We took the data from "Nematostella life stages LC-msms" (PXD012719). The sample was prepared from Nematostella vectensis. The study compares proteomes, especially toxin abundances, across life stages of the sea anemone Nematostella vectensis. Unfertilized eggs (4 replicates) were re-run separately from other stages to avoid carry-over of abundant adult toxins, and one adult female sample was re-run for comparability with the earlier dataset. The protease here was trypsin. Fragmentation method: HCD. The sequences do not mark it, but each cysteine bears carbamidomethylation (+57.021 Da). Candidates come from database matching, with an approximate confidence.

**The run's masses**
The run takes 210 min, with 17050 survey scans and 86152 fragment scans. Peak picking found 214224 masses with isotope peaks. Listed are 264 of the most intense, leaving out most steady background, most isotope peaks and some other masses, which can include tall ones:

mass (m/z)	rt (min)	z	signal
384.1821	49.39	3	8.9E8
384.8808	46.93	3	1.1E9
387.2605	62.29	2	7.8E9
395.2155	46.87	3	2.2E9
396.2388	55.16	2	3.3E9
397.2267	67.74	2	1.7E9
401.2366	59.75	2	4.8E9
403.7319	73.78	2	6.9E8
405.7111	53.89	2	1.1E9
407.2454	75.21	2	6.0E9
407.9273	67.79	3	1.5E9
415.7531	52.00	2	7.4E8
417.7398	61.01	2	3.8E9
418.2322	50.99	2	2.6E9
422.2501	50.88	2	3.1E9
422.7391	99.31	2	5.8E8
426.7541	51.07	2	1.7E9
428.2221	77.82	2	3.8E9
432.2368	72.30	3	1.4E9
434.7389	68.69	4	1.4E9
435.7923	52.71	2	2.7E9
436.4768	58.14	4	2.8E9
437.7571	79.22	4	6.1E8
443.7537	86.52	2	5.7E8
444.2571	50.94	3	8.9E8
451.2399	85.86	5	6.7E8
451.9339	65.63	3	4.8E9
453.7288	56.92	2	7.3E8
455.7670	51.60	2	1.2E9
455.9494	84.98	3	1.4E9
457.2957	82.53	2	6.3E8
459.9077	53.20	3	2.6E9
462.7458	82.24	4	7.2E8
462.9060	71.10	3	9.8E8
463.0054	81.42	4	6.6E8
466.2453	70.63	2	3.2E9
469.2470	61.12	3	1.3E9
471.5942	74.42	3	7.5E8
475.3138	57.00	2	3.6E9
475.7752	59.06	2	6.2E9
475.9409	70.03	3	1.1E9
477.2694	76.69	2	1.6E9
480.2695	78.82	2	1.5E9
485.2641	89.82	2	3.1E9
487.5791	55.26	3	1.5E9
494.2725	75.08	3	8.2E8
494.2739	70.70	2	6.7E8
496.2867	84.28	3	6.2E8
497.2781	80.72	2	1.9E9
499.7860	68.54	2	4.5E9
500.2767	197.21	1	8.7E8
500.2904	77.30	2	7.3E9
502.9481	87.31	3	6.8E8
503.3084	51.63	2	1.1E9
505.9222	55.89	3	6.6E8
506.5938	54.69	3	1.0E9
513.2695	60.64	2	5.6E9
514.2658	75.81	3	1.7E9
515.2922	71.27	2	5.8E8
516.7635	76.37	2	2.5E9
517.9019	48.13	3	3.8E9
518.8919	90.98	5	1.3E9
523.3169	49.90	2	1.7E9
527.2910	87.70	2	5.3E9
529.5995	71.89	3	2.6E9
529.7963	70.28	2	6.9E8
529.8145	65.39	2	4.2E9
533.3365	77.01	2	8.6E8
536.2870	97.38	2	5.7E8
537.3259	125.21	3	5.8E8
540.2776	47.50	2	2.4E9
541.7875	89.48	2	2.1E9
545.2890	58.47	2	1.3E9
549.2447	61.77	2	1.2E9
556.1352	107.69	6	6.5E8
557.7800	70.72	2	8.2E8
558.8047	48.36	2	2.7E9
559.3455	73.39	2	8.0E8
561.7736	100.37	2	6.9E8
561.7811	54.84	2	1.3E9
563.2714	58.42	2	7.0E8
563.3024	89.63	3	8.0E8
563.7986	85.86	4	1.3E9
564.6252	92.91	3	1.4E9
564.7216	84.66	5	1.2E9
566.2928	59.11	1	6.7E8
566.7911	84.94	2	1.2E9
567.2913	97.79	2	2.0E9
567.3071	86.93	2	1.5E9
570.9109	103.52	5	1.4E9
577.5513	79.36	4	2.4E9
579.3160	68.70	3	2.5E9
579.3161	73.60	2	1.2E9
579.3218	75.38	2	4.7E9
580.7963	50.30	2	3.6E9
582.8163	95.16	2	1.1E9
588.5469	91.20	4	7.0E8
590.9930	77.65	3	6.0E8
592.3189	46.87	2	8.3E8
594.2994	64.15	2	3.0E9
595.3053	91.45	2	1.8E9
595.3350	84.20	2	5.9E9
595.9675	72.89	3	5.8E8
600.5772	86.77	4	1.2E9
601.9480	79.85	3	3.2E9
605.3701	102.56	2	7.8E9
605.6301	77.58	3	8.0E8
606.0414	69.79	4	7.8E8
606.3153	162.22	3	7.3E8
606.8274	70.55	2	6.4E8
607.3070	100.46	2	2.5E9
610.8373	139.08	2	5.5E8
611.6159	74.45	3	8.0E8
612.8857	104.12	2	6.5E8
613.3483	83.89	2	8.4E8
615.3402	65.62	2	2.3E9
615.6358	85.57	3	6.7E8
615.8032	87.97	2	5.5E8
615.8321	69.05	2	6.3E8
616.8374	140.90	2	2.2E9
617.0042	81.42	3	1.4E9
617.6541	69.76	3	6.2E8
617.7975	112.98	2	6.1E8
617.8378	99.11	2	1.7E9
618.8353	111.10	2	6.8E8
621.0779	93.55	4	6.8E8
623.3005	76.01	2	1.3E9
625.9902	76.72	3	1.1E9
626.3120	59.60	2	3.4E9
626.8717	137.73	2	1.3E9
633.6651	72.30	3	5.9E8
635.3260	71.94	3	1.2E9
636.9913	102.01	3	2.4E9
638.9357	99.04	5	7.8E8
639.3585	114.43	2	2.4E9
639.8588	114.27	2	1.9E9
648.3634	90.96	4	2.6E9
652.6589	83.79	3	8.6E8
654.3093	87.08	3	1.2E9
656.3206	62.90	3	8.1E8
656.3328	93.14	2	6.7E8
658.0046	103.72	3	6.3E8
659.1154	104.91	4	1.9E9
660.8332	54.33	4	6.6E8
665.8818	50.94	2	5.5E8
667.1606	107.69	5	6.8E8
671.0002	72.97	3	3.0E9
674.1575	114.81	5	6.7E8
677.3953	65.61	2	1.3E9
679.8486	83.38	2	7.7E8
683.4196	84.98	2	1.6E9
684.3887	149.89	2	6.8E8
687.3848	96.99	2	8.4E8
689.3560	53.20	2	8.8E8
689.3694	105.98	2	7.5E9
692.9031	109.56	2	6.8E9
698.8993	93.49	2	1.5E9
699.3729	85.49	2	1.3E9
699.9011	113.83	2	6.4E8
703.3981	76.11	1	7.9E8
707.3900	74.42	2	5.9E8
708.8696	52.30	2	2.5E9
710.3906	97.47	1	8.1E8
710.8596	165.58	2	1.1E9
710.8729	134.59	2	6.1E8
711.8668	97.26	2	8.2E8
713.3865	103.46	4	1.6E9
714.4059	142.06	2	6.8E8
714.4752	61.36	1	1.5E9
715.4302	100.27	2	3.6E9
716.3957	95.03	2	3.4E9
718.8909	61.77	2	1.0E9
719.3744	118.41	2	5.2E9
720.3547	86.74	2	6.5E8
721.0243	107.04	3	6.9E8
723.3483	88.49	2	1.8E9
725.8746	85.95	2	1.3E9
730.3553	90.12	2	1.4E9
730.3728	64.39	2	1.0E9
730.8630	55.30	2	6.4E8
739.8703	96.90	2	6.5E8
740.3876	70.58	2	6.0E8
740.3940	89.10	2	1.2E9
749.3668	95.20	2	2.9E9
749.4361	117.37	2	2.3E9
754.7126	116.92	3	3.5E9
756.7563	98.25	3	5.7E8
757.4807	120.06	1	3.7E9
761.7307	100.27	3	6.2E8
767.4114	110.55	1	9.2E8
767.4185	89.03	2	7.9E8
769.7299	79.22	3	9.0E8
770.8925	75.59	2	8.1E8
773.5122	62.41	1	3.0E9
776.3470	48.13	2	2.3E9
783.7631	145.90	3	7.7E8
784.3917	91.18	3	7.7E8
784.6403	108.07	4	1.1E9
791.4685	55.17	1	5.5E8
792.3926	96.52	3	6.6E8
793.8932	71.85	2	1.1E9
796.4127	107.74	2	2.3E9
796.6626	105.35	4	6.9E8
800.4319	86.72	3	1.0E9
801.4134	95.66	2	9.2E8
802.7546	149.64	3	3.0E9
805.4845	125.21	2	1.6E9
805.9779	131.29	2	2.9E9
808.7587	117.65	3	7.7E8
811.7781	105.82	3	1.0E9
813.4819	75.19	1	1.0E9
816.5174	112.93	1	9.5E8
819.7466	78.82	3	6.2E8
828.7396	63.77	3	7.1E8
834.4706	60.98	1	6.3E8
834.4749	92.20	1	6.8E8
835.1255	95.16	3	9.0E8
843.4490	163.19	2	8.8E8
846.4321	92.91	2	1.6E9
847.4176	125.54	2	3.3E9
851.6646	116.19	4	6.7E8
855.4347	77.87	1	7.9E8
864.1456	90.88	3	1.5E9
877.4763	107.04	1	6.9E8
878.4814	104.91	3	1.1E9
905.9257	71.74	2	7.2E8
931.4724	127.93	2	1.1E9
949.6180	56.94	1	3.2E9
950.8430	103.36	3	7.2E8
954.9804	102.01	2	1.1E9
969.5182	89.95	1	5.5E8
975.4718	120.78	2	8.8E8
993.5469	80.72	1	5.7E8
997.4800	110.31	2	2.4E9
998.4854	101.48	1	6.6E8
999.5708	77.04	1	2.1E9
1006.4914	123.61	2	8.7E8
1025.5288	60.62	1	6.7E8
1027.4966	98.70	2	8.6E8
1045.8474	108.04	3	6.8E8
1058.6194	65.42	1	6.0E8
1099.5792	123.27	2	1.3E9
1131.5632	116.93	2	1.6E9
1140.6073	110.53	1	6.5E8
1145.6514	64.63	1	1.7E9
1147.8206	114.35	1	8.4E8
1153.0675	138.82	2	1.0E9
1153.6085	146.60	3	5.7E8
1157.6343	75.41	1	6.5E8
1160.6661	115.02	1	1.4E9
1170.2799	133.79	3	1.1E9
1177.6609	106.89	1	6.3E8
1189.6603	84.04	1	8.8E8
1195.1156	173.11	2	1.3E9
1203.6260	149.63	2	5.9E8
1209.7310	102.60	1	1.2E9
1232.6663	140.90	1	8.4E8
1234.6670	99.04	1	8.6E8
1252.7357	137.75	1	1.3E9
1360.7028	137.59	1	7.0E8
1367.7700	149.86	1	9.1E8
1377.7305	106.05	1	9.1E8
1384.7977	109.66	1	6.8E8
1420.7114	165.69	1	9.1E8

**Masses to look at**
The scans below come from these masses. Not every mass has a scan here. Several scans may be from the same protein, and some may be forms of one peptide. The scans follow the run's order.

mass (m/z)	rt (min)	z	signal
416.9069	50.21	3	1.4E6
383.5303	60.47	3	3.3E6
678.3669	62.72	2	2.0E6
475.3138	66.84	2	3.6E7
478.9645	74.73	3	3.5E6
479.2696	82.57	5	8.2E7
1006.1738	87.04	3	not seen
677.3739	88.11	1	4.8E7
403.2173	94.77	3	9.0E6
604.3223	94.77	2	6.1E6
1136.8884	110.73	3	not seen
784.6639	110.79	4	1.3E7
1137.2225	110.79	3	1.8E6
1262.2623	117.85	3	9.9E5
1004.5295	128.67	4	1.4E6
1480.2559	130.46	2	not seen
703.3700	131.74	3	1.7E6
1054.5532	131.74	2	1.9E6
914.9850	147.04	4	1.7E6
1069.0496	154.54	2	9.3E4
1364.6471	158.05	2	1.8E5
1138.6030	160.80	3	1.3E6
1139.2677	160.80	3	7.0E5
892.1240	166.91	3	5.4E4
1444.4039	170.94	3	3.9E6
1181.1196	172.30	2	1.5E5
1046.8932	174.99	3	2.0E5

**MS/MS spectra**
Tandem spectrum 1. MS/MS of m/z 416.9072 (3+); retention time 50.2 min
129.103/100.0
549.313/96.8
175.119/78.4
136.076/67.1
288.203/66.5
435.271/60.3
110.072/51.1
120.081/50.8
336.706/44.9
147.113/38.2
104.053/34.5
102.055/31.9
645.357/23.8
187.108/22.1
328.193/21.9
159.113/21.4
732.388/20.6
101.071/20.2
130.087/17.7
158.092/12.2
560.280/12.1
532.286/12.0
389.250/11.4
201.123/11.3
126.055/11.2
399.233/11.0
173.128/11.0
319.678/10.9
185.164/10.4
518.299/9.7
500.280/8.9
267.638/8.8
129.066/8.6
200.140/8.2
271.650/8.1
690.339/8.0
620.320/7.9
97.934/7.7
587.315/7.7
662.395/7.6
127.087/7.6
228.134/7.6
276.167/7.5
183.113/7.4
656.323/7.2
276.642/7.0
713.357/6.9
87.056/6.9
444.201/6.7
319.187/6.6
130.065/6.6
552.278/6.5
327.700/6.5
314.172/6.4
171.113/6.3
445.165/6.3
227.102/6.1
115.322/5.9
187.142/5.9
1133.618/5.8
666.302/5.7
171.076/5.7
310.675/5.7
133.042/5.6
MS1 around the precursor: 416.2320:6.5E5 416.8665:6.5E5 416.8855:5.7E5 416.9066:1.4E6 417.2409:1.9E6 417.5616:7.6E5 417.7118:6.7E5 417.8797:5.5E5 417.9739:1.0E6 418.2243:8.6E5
Peak identities:
- 129.103: b2++
- 549.313: y4+
- 175.119: y1+
- 288.203: y2+
- 435.271: y3+
- 120.081: Imm-F
- 102.055: Imm-E
- 158.092: y1-NH3+
- 532.286: y4-NH3+
- 201.123: internal SL
- 173.128: internal SL-CO
- 500.280: b4+
- 200.140: internal LN-CO
- 587.315: b5+
- 662.395: y5+
- 228.134: internal LN
- 183.113: internal SL-H2O
- 87.056: Imm-N
Call: KKNESLNFLR (0.99)
Protein: Charged multivesicular body protein 1a (NEMVEDRAFT_v1g173335, A7SQW1)

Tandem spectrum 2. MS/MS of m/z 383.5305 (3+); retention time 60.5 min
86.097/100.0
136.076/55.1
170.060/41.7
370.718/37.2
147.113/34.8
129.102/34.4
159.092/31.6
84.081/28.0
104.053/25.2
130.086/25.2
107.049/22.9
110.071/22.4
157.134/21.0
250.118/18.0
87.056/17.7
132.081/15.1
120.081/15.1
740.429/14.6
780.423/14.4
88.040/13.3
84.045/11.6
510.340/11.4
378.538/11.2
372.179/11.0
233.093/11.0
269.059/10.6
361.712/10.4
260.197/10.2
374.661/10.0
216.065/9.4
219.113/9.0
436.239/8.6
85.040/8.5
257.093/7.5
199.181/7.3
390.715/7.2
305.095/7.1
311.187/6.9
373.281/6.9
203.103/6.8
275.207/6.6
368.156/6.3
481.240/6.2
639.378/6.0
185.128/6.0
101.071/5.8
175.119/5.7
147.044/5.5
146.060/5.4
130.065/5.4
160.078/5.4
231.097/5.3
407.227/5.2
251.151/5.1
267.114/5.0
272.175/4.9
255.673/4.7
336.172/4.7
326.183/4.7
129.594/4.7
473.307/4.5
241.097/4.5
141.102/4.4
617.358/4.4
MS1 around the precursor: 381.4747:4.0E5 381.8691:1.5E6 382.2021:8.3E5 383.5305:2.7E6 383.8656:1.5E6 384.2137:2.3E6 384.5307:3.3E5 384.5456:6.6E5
Peak identities:
- 86.097: Imm-L/I
- 136.076: Imm-Y
- 370.718: y6++
- 147.113: y1+
- 129.102: y1-H2O+
- 84.081: Imm-K-NH3
- 104.053: Imm-M
- 130.086: y1-NH3+
- 110.071: Imm-H
- 250.118: a2+
- 87.056: a1+
- 740.429: y6+
- 84.045: Imm-E-H2O
- 510.340: y4+
- 361.712: y6-H2O++
- 260.197: y2+
- 436.239: y7++
- 311.187: y5-H2O++
- 373.281: y3+
- 203.103: internal TE-CO
- 368.156: internal TEH
- 481.240: internal TEHL
- 639.378: y5+
- 231.097: internal TE
- 251.151: internal HL
- 255.673: y4++
Call: NYMTEHLLK (0.99)
Protein: Serine/threonine-protein kinase PLK (NEMVEDRAFT_v1g230033, A7SEP8)

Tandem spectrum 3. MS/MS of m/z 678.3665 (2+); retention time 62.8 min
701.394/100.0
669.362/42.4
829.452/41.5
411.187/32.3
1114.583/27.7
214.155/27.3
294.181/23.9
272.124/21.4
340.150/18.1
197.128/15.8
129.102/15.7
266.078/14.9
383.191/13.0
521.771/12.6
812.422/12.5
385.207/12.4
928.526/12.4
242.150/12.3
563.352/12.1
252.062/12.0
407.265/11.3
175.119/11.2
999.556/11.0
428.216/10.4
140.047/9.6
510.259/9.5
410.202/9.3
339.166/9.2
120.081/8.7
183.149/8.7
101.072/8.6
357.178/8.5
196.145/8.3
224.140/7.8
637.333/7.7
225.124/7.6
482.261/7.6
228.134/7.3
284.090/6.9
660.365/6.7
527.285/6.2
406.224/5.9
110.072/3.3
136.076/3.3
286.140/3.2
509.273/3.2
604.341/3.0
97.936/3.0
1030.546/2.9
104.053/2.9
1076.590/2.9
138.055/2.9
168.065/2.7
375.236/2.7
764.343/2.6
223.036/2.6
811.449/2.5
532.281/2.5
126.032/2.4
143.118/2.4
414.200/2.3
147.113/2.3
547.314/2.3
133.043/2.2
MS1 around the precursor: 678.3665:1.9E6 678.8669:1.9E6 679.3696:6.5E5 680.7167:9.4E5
Peak identities:
- 701.394: y7+
- 669.362: p-H2O++
- 829.452: y8+
- 411.187: b4-NH3+
- 1114.583: y11+
- 214.155: a2+
- 340.150: b3-NH3+
- 812.422: y8-NH3+
- 928.526: y9+
- 242.150: b2+
- 175.119: y1+
- 999.556: y10+
- 428.216: b4+
- 510.259: b5-NH3+
- 410.202: b4-H2O+
- 339.166: b3-H2O+
- 101.072: a1+
- 357.178: b3+
- 224.140: b2-H2O+
- 637.333: b6-H2O+
- 225.124: b2-NH3+
- 228.134: internal VQ
- 527.285: b5+
- 406.224: y8-H2O++
- 286.140: internal DAV
- 509.273: b5-H2O+
- 604.341: y6+
- 375.236: y3+
- 811.449: y8-H2O+
- 414.200: internal DAVQ
- 547.314: y5+
Call: QLDAVQPGTASLR (0.99)
Protein: Charged multivesicular body protein 1a (NEMVEDRAFT_v1g173335, A7SQW1)

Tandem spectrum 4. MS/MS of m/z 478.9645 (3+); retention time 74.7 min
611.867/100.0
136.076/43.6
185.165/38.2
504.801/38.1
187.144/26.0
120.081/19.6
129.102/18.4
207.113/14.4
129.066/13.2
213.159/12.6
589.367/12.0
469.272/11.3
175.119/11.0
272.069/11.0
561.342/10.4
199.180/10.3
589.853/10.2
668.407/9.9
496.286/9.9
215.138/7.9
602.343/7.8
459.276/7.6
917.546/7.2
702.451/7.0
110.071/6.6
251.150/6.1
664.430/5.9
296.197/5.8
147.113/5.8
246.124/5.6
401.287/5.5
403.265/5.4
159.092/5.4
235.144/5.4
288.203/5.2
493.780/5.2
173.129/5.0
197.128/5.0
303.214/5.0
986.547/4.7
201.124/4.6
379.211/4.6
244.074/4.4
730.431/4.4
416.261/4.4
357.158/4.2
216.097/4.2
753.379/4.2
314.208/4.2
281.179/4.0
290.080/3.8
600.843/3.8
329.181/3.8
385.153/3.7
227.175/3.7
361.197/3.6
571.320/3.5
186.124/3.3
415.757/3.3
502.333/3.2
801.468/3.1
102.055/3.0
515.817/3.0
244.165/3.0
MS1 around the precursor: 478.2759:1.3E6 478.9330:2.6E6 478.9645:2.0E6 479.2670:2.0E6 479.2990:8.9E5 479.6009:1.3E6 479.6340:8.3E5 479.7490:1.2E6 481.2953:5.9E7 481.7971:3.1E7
Peak identities:
- 611.867: y11++
- 185.165: a2+
- 504.801: y9++
- 213.159: b2+
- 175.119: y1+
- 561.342: y10++
- 668.407: y12++
- 496.286: y9-NH3++
- 296.197: b3-H2O+
- 314.208: b3+
- 571.320: y5+
Call: VITLPALRPTTPR (0.99)
Protein: Fibronectin type-III domain-containing protein (NEMVEDRAFT_v1g242500, A7S317)
Another precursor seems to contribute: ECILSGALSVAGKK (3+), giving y1+ 147.113, b2+ 290.080, y4+ 403.265, y5+ 502.333, y6+ 589.367, y7+ 702.451, y10+ 917.546

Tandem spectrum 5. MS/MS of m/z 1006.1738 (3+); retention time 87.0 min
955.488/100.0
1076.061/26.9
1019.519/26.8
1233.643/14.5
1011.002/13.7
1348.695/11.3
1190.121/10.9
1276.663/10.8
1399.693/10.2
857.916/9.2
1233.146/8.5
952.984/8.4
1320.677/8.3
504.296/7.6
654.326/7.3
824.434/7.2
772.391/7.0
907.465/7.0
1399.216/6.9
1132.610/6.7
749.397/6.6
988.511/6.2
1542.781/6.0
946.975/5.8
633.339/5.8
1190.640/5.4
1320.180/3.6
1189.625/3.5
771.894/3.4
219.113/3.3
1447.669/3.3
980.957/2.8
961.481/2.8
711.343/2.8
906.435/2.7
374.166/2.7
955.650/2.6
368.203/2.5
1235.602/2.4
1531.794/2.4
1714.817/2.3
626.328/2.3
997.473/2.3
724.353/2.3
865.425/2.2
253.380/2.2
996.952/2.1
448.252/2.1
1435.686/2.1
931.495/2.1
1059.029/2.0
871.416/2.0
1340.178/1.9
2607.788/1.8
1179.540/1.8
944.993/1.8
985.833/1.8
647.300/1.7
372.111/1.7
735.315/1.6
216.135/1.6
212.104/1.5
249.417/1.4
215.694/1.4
Peak identities:
- 955.488: y18++
- 1076.061: y20++
- 1019.519: y9+
- 1233.643: y23++ isotope
- 1011.002: y19-NH3++
- 1348.695: y12+
- 1190.121: y22++ isotope
- 1276.663: y24++
- 1233.146: y23++
- 1320.677: y25++ isotope
- 772.391: y14++ isotope
- 1399.216: y27++
- 1132.610: y21++
- 1542.781: y14+
- 946.975: y18-NH3++
- 1320.180: y25++
- 1189.625: y22++
- 771.894: y14++
- 219.113: b2+
- 961.481: b10-NH3+
- 906.435: y8+
- 368.203: internal PGGR
- 1235.602: y11+
- 448.252: y4+
- 1340.178: y26-NH3++
- 212.104: internal PGG
Call: FATGSSSNLLQPGGRPPLSELNSQETTAR selected as M+1 (0.98)
Protein: Serine/threonine-protein kinase PLK (NEMVEDRAFT_v1g230033, A7SEP8)

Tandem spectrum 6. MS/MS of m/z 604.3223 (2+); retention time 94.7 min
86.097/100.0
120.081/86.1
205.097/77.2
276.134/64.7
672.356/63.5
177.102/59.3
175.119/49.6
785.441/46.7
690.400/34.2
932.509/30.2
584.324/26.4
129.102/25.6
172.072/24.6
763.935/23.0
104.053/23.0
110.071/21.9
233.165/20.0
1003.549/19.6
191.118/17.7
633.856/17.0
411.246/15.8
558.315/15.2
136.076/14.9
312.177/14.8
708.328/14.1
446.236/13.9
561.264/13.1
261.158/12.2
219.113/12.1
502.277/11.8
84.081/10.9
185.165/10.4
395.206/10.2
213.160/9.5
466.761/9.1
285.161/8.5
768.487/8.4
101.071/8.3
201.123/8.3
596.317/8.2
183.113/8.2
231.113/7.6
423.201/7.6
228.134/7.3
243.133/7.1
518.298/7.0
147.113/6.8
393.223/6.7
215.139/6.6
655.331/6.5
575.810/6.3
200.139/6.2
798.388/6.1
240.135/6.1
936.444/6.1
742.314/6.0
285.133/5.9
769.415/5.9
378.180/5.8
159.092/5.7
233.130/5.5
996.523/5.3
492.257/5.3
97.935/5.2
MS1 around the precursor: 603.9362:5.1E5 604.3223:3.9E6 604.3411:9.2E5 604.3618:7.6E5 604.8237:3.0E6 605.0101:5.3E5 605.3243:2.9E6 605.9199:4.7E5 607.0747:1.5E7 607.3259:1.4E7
Peak identities:
- 86.097: Imm-L/I
- 120.081: Imm-F
- 205.097: b2+
- 276.134: b3+
- 672.356: y5+
- 177.102: a2+
- 175.119: y1+
- 785.441: y6+
- 932.509: y7+
- 110.071: Imm-H
- 233.165: internal FI-CO
- 1003.549: y8+
- 191.118: internal FA-CO
- 411.246: y3+
- 558.315: y4+
- 312.177: y2+
- 446.236: internal AFIN
- 261.158: internal FI
- 219.113: internal FA
- 502.277: y8++
- 395.206: a4+
- 466.761: y7++
- 423.201: b4+
- 228.134: internal IN
- 393.223: y6++
- 655.331: y5-NH3+
- 575.810: y9++
- 200.139: internal IN-CO
Call: GFAFINFVHR (0.99)
Protein: Eukaryotic translation initiation factor 3 subunit G (v1g171563, A7SKE9)

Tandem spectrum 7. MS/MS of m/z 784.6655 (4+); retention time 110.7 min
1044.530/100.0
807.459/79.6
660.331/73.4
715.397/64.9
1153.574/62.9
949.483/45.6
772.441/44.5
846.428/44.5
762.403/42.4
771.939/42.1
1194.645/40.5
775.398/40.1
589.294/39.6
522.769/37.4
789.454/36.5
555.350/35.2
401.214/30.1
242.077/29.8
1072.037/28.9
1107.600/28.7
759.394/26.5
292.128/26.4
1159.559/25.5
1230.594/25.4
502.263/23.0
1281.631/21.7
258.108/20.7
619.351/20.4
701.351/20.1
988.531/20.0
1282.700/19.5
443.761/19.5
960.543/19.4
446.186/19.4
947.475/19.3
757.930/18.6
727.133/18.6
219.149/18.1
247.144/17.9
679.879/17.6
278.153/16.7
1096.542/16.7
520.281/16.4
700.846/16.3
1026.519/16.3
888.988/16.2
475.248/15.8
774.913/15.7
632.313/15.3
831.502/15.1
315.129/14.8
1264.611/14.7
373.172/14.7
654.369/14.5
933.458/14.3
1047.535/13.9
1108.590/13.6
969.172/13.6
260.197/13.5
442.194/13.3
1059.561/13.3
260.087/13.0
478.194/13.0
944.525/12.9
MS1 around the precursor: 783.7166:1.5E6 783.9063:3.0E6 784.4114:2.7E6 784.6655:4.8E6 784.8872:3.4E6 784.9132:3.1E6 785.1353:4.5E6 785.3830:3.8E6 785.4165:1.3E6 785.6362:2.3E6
Peak identities:
- 1044.530: y10+
- 807.459: b15++
- 660.331: y6+
- 715.397: b13++
- 772.441: b14++ isotope
- 846.428: y8+
- 771.939: b14++
- 589.294: y5+
- 522.769: y10++
- 555.350: b5+
- 401.214: y3+
- 759.394: y7+
- 292.128: internal YQ
- 1159.559: y11+
- 1230.594: y12+
- 502.263: y4+
- 1281.631: y24-H2O++
- 988.531: b18++
- 443.761: b8++
- 947.475: y9+
- 679.879: b12++
- 1026.519: y10-H2O+
- 888.988: b16++
- 315.129: internal QAD
- 478.194: internal YQAD
Call: KLDVVPPHVIMEALAYQADPTSVASTPER selected as M+1 (0.99)
Protein: BTB domain-containing protein (NEMVEDRAFT_v1g241477, A7RY38)

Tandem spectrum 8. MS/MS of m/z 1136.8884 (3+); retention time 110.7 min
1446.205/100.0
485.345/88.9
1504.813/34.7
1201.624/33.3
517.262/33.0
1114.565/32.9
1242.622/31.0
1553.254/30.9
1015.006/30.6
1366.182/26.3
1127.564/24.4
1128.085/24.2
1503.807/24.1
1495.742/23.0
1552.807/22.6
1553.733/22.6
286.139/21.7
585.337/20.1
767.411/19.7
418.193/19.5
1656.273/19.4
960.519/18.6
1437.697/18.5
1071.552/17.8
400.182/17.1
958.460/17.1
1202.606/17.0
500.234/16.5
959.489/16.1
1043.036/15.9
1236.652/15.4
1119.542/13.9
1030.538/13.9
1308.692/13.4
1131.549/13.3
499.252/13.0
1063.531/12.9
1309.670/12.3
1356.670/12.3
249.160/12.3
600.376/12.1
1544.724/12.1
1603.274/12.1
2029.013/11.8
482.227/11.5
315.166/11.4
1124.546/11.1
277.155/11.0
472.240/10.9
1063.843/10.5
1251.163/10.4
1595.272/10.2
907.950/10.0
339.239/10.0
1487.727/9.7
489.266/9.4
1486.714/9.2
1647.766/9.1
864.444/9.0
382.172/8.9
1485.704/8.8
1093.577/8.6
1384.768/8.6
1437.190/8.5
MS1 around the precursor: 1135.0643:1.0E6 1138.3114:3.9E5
Peak identities:
- 1446.205: y25++
- 485.345: y4+
- 1201.624: y21++
- 517.262: b5+
- 1242.622: y11+
- 1015.006: y18++
- 1366.182: y24++
- 1127.564: y10-H2O+
- 1128.085: y20++
- 1495.742: y26++
- 286.139: b3-H2O+
- 418.193: b4+
- 1437.697: y25-NH3++
- 1071.552: y19++
- 400.182: b4-H2O+
- 958.460: y17++
- 500.234: b5-NH3+
- 959.489: y8+
- 1030.538: y9+
- 1308.692: y23++
- 499.252: b5-H2O+
- 1356.670: y12+
- 600.376: y5+
- 1603.274: y28++
- 2029.013: y18+
- 315.166: internal TNV
- 1251.163: y22++
- 907.950: y16++
- 339.239: internal PLK
- 489.266: a5+
- 1486.714: y26-H2O++
- 1485.704: y13+
- 1437.190: y25-H2O++
Call: TTTNVCDDVFLILTSNKENPDATEEDPLKK selected as M+1 (0.99)
Protein: Eukaryotic translation initiation factor 3 subunit G (v1g171563, A7SKE9)

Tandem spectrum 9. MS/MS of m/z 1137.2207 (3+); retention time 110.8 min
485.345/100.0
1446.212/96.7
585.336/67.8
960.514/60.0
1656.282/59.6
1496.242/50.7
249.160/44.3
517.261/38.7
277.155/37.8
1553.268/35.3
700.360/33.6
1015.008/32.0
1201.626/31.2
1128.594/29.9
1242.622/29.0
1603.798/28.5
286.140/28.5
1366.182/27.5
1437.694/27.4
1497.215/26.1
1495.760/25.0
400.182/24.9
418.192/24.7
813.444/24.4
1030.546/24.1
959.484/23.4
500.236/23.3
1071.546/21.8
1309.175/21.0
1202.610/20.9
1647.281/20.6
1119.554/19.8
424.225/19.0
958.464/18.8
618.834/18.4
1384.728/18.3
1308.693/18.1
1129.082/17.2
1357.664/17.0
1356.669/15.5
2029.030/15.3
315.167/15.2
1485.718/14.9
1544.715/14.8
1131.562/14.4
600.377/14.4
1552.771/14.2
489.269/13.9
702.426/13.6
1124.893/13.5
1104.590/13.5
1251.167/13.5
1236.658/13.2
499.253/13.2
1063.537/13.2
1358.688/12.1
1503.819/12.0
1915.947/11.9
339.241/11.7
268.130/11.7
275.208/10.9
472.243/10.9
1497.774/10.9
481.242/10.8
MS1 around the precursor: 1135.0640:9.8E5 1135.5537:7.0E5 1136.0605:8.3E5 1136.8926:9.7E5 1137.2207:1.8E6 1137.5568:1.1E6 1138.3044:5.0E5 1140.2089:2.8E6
Peak identities:
- 485.345: y4+
- 1446.212: y25++
- 517.261: b5+
- 1553.268: y27++ isotope
- 1015.008: y18++
- 1201.626: y21++
- 1242.622: y11+
- 286.140: b3-H2O+
- 1366.182: y24++
- 1437.694: y25-NH3++
- 1495.760: y26++
- 400.182: b4-H2O+
- 418.192: b4+
- 1030.546: y9+
- 500.236: b5-NH3+
- 1071.546: y19++
- 958.464: y17++
- 1308.693: y23++
- 1357.664: y24-NH3++
- 1356.669: y12+
- 2029.030: y18+
- 315.167: internal TNV
- 1485.718: y13+
- 600.377: y5+
- 1552.771: y27++
- 489.269: a5+
- 1251.167: y22++
- 499.253: b5-H2O+
- 1915.947: y17+
- 339.241: internal PLK
- 275.208: y2+
Call: TTTNVCDDVFLILTSNKENPDATEEDPLKK selected as M+2 (0.99)
Protein: Eukaryotic translation initiation factor 3 subunit G (v1g171563, A7SKE9)

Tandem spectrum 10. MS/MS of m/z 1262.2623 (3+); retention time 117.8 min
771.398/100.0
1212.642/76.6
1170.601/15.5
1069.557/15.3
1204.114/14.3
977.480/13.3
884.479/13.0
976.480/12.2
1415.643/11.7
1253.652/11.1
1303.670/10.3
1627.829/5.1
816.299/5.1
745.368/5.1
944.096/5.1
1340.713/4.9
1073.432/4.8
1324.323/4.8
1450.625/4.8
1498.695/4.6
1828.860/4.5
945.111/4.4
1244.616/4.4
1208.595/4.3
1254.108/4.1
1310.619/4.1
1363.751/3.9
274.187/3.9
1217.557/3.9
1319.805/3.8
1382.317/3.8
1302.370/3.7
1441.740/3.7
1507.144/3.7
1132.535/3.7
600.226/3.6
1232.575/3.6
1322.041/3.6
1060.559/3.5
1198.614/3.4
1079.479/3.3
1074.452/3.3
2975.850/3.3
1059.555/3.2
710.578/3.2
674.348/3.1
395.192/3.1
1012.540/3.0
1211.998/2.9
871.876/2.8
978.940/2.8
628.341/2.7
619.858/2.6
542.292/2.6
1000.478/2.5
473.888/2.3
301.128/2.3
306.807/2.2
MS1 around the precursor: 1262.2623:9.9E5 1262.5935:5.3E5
Peak identities:
- 771.398: y7+
- 1170.601: y11+
- 1069.557: y10+
- 884.479: y8+
- 1627.829: y16+
- 816.299: b8+
- 1340.713: y13+
- 1073.432: b10+
- 1450.625: b28++
- 274.187: y2+
- 1441.740: y14+
- 600.226: b6+
- 674.348: y6+
- 1012.540: y9+
- 871.876: b16++
- 978.940: b18++
Call: PSADNDTDEKPSWADLVDEAGETGLTGQIPPSSEVR selected as M+1 (0.90)
Protein: Eukaryotic translation initiation factor 3 subunit G (v1g171563, A7SKE9)

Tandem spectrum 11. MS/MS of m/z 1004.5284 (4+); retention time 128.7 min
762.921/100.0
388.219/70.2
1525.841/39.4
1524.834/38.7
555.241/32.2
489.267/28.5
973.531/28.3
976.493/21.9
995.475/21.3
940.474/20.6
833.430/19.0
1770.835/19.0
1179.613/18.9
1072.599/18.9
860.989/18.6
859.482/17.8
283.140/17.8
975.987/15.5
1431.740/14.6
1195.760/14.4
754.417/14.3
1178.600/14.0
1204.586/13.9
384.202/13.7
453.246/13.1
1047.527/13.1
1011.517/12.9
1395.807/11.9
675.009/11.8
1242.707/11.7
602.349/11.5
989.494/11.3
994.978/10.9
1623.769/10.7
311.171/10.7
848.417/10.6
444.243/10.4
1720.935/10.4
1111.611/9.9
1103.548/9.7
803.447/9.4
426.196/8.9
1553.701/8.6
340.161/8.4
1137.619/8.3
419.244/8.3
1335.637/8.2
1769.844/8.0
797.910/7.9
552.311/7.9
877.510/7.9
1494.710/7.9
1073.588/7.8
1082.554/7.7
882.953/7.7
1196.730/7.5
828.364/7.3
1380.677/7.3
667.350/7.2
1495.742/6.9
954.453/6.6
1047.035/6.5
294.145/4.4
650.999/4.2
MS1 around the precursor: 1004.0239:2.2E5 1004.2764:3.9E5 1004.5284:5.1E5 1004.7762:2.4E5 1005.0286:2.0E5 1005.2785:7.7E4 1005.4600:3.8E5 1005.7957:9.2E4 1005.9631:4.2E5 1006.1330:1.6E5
Peak identities: no assignments
Call: no confident match

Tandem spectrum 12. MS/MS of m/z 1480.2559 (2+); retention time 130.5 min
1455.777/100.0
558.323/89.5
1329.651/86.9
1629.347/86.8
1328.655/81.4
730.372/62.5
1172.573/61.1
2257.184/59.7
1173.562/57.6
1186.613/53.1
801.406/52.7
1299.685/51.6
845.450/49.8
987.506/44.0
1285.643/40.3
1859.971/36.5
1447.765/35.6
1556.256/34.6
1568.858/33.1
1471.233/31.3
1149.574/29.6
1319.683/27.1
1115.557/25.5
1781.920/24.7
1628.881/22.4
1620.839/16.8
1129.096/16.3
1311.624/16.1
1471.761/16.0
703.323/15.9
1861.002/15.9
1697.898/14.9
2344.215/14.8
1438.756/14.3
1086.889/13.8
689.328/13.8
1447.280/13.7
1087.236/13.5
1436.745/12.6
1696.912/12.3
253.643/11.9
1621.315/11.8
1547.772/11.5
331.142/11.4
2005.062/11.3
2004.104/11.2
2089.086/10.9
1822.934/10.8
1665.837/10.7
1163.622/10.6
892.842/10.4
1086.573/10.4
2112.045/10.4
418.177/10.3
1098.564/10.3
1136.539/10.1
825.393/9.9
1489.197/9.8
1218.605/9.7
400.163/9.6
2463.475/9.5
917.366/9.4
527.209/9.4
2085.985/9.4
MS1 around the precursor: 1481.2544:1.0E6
Peak identities:
- 1455.777: y16+
- 558.323: y6+
- 1328.655: y27-H2O++
- 730.372: y8+
- 2257.184: y23+
- 1186.613: y13+
- 801.406: y9+
- 1299.685: y14+
- 987.506: y11+
- 1859.971: y19+
- 1568.858: y17+
- 1471.233: p-H2O++
- 1115.557: y12+
- 1129.096: y23++
- 703.323: b6+
- 2344.215: y24+
- 1438.756: y16-NH3+
- 689.328: internal PATQYQ
- 1696.912: y18+
- 331.142: internal CGL
- 2089.086: y21+
- 418.177: internal CGLS
Call: WVCGLSPATQYQIGVLAQSVAGDGPASVK (0.99)
Protein: Fibronectin type-III domain-containing protein (NEMVEDRAFT_v1g242500, A7S317)

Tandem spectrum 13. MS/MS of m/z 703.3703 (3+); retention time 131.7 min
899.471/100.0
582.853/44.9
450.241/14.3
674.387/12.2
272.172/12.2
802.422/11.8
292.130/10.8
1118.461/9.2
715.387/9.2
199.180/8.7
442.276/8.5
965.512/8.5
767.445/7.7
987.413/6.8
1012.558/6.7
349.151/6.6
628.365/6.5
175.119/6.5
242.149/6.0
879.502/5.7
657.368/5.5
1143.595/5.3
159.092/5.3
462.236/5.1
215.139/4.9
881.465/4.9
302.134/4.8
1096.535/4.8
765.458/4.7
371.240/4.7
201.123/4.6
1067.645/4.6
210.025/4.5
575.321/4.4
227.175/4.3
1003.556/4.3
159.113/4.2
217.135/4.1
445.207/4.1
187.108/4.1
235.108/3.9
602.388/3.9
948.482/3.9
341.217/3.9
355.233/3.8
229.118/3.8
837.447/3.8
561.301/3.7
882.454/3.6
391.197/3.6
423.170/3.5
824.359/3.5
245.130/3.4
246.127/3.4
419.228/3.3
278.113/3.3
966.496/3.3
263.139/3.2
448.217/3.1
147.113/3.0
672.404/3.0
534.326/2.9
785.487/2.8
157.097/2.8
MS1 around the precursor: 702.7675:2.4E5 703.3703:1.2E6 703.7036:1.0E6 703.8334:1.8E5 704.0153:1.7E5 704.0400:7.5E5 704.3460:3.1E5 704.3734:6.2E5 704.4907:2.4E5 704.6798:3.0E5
Peak identities:
- 899.471: y8+
- 450.241: y8++
- 674.387: b6+
- 272.172: y2+
- 802.422: y7+
- 292.130: internal YQ
- 715.387: y6+
- 199.180: a2+
- 442.276: y4+
- 965.512: b8+
- 1012.558: y9+
- 349.151: internal NYA
- 628.365: y5+
- 175.119: y1+
- 657.368: b6-NH3+
- 1143.595: y10+
- 159.092: Imm-W
- 462.236: internal LNYA
- 881.465: y8-H2O+
- 1096.535: b9+
- 371.240: y3+
- 575.321: b5+
- 227.175: b2+
- 217.135: internal ML-CO
- 235.108: internal YA
- 948.482: b8-NH3+
- 341.217: b3+
- 837.447: b7+
- 882.454: y8-NH3+
- 391.197: internal LNY
- 423.170: internal YQM
- 245.130: internal ML
- 278.113: internal NY
- 263.139: internal VY
- 448.217: internal NYAV
Call: LLNYAVYQMLPSSWAVPR (0.99)
Protein: Fibronectin type-III domain-containing protein (NEMVEDRAFT_v1g242500, A7S317)

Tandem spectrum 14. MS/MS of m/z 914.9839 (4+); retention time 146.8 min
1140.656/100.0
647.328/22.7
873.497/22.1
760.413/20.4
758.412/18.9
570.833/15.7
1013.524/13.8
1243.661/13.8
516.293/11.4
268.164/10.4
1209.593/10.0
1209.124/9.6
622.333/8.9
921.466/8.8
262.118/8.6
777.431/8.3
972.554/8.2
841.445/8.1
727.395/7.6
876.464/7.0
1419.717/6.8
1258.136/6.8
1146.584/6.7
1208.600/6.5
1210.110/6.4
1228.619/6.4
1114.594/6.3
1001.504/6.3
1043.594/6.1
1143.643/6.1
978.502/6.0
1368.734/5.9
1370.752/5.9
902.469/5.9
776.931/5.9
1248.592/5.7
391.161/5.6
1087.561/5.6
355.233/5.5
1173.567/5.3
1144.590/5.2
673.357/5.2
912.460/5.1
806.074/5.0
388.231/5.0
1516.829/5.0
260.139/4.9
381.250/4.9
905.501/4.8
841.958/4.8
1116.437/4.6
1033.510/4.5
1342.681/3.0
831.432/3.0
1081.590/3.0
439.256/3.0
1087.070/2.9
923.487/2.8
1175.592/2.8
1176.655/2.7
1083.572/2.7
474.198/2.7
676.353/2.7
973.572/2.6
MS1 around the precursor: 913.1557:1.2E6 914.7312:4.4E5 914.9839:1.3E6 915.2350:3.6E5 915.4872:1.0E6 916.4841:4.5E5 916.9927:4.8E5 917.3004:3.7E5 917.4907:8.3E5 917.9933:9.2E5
Peak identities:
- 1140.656: y10+
- 647.328: y5+
- 873.497: y7+
- 760.413: y6+
- 570.833: y10++
- 1013.524: b18++
- 1243.661: b11+
- 516.293: y4+
- 268.164: internal VPA
- 622.333: b11++
- 921.466: b16++
- 262.118: internal FN
- 777.431: b14++ isotope
- 972.554: y8+
- 841.445: b15++
- 727.395: b13++
- 1258.136: b22++
- 1208.600: b21++
- 1114.594: b10+
- 1043.594: y9+
- 978.502: y17-H2O++
- 776.931: b14++
- 391.161: internal FNE
- 673.357: b6+
- 912.460: b16-H2O++
- 806.074: b21+++
- 388.231: y3+
- 381.250: internal PAVL
- 841.958: y15-H2O++
- 439.256: internal EPLV
- 1087.070: b19++
- 474.198: internal ECIA
Call: NKETSLKEALEPLVECIAFNEVPAVLLMQNVR selected as M+2 (0.90); or NKETSLKEALEPLVECIAFN(+0.98)EVPAVLLMQNVR selected as M+1 (0.10)
The extra dalton could be deamidation or an isotope peak.
Protein: BTB domain-containing protein (NEMVEDRAFT_v1g241477, A7RY38)

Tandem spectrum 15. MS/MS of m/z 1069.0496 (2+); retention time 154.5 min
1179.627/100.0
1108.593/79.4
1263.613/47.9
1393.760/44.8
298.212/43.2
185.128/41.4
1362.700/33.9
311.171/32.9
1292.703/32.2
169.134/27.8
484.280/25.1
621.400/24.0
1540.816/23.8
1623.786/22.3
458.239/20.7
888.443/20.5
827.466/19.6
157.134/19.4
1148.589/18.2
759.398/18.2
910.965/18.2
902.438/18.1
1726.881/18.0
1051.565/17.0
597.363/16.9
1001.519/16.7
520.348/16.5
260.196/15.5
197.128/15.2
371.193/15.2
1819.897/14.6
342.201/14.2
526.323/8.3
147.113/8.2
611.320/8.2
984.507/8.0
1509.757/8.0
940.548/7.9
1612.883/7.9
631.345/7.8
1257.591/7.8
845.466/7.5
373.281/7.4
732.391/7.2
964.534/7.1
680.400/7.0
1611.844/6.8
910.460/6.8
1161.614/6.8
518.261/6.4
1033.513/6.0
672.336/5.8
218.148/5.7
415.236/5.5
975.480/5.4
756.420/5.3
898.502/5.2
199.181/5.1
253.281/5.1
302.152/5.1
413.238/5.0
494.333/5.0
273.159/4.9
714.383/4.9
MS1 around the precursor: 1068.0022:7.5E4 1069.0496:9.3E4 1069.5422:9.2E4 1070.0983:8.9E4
Peak identities:
- 1263.613: y11+
- 1362.700: y12+
- 311.171: internal PVN
- 1623.786: y14+
- 458.239: internal FPVN
- 888.443: y8+
- 1148.589: y10+
- 759.398: y7+
- 1001.519: y9+
- 1819.897: y16+
- 147.113: y1+
- 611.320: b6-NH3+
- 984.507: y9-NH3+
- 1509.757: y13+
- 910.460: y16++
- 672.336: internal PVNFVD
- 218.148: y2+
- 415.236: b4+
- 975.480: y17-NH3++
Call: GLFPVNFVDFIENNAELAK (0.99)
Protein: SH3 domain-containing protein (NEMVEDRAFT_v1g23919, A7SC74)
Another precursor seems to contribute: AILLDAFTIAGSDEVTFILK (2+), giving b2+ 185.128, y2+ 260.196, b3+ 298.212, y3+ 373.281, y4+ 520.348, b5+ 526.323, y8+ 964.534, y9+ 1051.565, y11+ 1179.627, y12+ 1292.703, y13+ 1393.760, y14+ 1540.816, y16+ 1726.881

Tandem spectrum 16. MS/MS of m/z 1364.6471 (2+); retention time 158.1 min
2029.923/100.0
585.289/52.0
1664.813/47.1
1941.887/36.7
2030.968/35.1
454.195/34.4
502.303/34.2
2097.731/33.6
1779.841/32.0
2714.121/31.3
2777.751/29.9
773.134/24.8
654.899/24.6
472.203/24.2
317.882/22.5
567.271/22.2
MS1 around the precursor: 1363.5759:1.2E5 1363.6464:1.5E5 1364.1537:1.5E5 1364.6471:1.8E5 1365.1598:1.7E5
Peak identities:
- 2029.923: y16+
- 585.289: b6+
- 1664.813: y13+
- 454.195: b5-H2O+
- 1779.841: y14+
- 472.203: b5+
- 567.271: b6-H2O+
Call: AVEGDILSYDFMSLCHWLSN(+0.98)QLK selected as M+1 (0.45); or AVEGDILSYDFMSLCHWLSNQ(+0.98)LK selected as M+1 (0.15)
Protein: Protein FAM98A (NEMVEDRAFT_v1g212843, A7SIL8), if the peptide is right

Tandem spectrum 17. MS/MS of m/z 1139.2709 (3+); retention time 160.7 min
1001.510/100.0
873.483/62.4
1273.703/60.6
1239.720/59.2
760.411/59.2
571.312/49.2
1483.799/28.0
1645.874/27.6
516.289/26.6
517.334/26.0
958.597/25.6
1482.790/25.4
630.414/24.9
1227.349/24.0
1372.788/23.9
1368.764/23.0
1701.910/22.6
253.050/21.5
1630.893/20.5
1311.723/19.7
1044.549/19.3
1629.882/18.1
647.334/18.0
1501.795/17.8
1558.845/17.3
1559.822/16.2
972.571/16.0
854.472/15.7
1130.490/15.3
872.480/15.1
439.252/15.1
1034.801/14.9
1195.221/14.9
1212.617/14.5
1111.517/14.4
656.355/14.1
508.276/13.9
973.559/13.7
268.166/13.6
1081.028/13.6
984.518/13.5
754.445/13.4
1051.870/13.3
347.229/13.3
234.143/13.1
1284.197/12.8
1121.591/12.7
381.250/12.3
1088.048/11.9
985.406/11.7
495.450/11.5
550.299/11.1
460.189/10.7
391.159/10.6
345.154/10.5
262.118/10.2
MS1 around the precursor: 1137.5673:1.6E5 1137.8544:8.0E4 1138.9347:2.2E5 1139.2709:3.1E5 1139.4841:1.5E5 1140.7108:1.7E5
Peak identities:
- 1001.510: b9+
- 873.483: y7+
- 1239.720: y11+
- 760.411: y6+
- 1483.799: y13+ isotope
- 516.289: y4+
- 1482.790: y13+
- 1368.764: y12+
- 1630.893: y14+ isotope
- 1629.882: y14+
- 647.334: y5+
- 972.571: y8+
- 854.472: b8-H2O+
- 872.480: b8+
- 439.252: internal EPLV
- 1212.617: b22-NH3++
- 268.166: internal VPA
- 381.250: internal PAVL
- 391.159: internal FNE
Call: ETSLKEALEPLVECIAFNEVPAVLLMQNVR selected as M+3 (0.90)
Protein: BTB domain-containing protein (NEMVEDRAFT_v1g241477, A7RY38)

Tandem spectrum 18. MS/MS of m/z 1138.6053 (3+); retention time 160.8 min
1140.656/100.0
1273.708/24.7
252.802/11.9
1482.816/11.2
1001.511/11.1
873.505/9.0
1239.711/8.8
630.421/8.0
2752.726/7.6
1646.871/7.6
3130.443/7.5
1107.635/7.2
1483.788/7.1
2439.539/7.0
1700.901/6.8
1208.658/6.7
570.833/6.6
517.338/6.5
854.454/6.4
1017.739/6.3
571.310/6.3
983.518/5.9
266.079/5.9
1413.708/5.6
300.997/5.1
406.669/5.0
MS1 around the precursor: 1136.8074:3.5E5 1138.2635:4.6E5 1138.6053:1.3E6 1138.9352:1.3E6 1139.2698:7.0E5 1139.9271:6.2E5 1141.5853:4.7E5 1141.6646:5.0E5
Peak identities:
- 1140.656: y10+
- 1482.816: y13+
- 1001.511: b9+
- 873.505: y7+
- 1239.711: y11+
- 1700.901: y15+
- 570.833: y10++
- 854.454: b8-H2O+
- 983.518: b9-H2O+
Call: ETSLKEALEPLVECIAFNEVPAVLLMQNVR selected as M+1 (0.60)
Protein: BTB domain-containing protein (NEMVEDRAFT_v1g241477, A7RY38), if the peptide is right

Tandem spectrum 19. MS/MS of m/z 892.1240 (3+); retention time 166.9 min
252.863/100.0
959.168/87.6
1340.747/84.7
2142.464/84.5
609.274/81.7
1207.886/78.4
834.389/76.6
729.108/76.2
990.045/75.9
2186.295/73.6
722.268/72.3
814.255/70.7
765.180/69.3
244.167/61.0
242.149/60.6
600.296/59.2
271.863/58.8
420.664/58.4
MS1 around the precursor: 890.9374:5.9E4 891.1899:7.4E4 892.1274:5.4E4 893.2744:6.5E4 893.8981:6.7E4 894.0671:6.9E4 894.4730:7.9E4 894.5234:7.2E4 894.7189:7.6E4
Peak identities: no assignments
Call: no peptide assigned

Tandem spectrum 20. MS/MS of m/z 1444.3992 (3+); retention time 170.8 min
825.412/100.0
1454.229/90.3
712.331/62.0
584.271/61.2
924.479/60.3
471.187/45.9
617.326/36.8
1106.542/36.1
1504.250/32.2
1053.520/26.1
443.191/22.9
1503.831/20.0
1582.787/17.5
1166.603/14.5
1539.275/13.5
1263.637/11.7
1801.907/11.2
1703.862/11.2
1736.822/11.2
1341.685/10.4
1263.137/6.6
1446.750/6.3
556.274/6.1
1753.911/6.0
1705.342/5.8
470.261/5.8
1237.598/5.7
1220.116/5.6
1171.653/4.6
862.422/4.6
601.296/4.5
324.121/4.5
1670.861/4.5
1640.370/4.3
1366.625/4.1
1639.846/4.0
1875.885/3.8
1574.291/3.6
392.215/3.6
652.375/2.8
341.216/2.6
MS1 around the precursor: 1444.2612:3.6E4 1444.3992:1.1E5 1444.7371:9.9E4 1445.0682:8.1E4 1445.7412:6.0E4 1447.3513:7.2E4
Peak identities: no assignments
Call: no peptide assigned

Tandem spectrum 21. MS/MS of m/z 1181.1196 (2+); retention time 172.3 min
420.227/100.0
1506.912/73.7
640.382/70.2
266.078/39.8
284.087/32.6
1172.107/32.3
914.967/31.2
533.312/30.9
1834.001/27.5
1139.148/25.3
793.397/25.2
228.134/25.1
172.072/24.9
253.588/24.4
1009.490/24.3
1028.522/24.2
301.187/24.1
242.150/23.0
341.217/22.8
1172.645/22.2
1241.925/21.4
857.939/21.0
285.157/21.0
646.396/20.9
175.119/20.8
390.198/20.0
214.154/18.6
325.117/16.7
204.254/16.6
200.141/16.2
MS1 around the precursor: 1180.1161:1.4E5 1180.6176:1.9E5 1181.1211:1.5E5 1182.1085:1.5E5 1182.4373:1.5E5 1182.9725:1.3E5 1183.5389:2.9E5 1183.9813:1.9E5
Peak identities: no assignments
Call: unassigned

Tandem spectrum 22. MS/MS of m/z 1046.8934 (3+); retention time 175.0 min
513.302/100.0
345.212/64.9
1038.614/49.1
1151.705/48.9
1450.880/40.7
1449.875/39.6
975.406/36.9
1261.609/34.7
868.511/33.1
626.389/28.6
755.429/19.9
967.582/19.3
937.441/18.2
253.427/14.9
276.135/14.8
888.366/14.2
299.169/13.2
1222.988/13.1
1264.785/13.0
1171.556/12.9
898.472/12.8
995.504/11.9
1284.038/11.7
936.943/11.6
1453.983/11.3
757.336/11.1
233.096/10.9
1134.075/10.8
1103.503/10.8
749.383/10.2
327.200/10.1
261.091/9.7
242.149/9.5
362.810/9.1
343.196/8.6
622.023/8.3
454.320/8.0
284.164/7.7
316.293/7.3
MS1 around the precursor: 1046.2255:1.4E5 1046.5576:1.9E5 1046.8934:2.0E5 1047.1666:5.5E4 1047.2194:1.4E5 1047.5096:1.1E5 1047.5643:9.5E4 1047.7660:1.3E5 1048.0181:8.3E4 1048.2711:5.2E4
Peak identities:
- 513.302: y5+
- 345.212: y3+
- 1038.614: y10+
- 1151.705: y11+
- 1450.880: y14+ isotope
- 1449.875: y14+
- 975.406: b9+
- 868.511: y8+
- 626.389: y6+
- 755.429: y7+
- 967.582: y9+
- 276.135: internal FQ
- 299.169: internal INA
- 1264.785: y12+
- 233.096: a2+
- 327.200: y3-H2O+
- 261.091: b2+
- 242.149: internal QI
Call: MEIDEQAASPVFQQINAILAVLELPAPTK selected as M+2 (0.90)
Protein: Protein FAM98A (NEMVEDRAFT_v1g212843, A7SIL8)

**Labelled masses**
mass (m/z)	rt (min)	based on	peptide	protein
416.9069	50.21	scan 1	KKNESLNFLR	Charged multivesicular body protein 1a (A7SQW1)
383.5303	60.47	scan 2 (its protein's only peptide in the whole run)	NYMTEHLLK	Serine/threonine-protein kinase PLK (A7SEP8) (rests on one peptide)
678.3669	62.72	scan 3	QLDAVQPGTASLR	Charged multivesicular body protein 1a (A7SQW1)
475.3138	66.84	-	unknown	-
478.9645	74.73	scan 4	VITLPALRPTTPR	Fibronectin type-III domain-containing protein (A7S317)
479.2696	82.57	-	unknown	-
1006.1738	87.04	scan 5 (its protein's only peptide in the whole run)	FATGSSSNLLQPGGRPPLSELNSQETTAR selected as M+1	Serine/threonine-protein kinase PLK (A7SEP8) (rests on one peptide)
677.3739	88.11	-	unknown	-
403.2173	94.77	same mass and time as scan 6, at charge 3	GFAFINFVHR	v1g171563
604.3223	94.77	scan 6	GFAFINFVHR	v1g171563
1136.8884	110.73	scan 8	TTTNVCDDVFLILTSNKENPDATEEDPLKK selected as M+1	v1g171563
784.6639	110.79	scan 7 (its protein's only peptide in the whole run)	KLDVVPPHVIMEALAYQADPTSVASTPER selected as M+1	BTB domain-containing protein (A7RY38) (rests on one peptide)
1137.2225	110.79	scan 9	TTTNVCDDVFLILTSNKENPDATEEDPLKK selected as M+2	v1g171563
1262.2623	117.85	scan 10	PSADNDTDEKPSWADLVDEAGETGLTGQIPPSSEVR selected as M+1	v1g171563
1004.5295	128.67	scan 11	unknown	-
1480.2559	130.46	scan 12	WVCGLSPATQYQIGVLAQSVAGDGPASVK	Fibronectin type-III domain-containing protein (A7S317)
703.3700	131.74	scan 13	LLNYAVYQMLPSSWAVPR	Fibronectin type-III domain-containing protein (A7S317)
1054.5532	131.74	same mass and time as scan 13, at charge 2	LLNYAVYQMLPSSWAVPR	Fibronectin type-III domain-containing protein (A7S317)
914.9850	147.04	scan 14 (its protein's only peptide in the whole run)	NKETSLKEALEPLVECIAFNEVPAVLLMQNVR selected as M+2	BTB domain-containing protein (A7RY38) (rests on one peptide)
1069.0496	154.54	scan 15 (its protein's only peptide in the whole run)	GLFPVNFVDFIENNAELAK	SH3 domain-containing protein (A7SC74) (rests on one peptide)
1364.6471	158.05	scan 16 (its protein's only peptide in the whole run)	AVEGDILSYDFMSLCHWLSN(+0.98)QLK selected as M+1 (only a guess)	Protein FAM98A (A7SIL8), if the peptide is right (rests on one peptide)
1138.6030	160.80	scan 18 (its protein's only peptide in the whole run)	ETSLKEALEPLVECIAFNEVPAVLLMQNVR selected as M+1 (uncertain)	BTB domain-containing protein (A7RY38), if the peptide is right (rests on one peptide)
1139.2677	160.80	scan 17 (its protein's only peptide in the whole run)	ETSLKEALEPLVECIAFNEVPAVLLMQNVR selected as M+3	BTB domain-containing protein (A7RY38) (rests on one peptide)
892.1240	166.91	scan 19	unknown	-
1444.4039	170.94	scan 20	unknown	-
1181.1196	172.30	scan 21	unknown	-
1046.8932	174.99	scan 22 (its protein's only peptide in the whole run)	MEIDEQAASPVFQQINAILAVLELPAPTK selected as M+2	Protein FAM98A (A7SIL8) (rests on one peptide)

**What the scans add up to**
- Scans 1 and 3: 2 peptides of Charged multivesicular body protein 1a (NEMVEDRAFT_v1g173335, A7SQW1). These scans cover residues 58-67 and 171-183 of its 204 residues.
- Scans 2 and 5: 2 peptides of Serine/threonine-protein kinase PLK (NEMVEDRAFT_v1g230033, A7SEP8). These scans cover residues 296-324 and 486-494 of its 624 residues.
- Scans 4, 12 and 13: 3 peptides of Fibronectin type-III domain-containing protein (NEMVEDRAFT_v1g242500, A7S317). These scans cover residues 69-110 and 136-153 of its 775 residues.
- Scans 6, 8, 9 and 10: 3 peptides of Eukaryotic translation initiation factor 3 subunit G (v1g171563, A7SKE9). These scans cover residues 2-37, 95-124 and 254-263 of its 294 residues.
- Scans 7, 14 and 17: 3 peptides of BTB domain-containing protein (NEMVEDRAFT_v1g241477, A7RY38). These scans cover residues 261-321 of its 342 residues. Scan 18 may belong here too.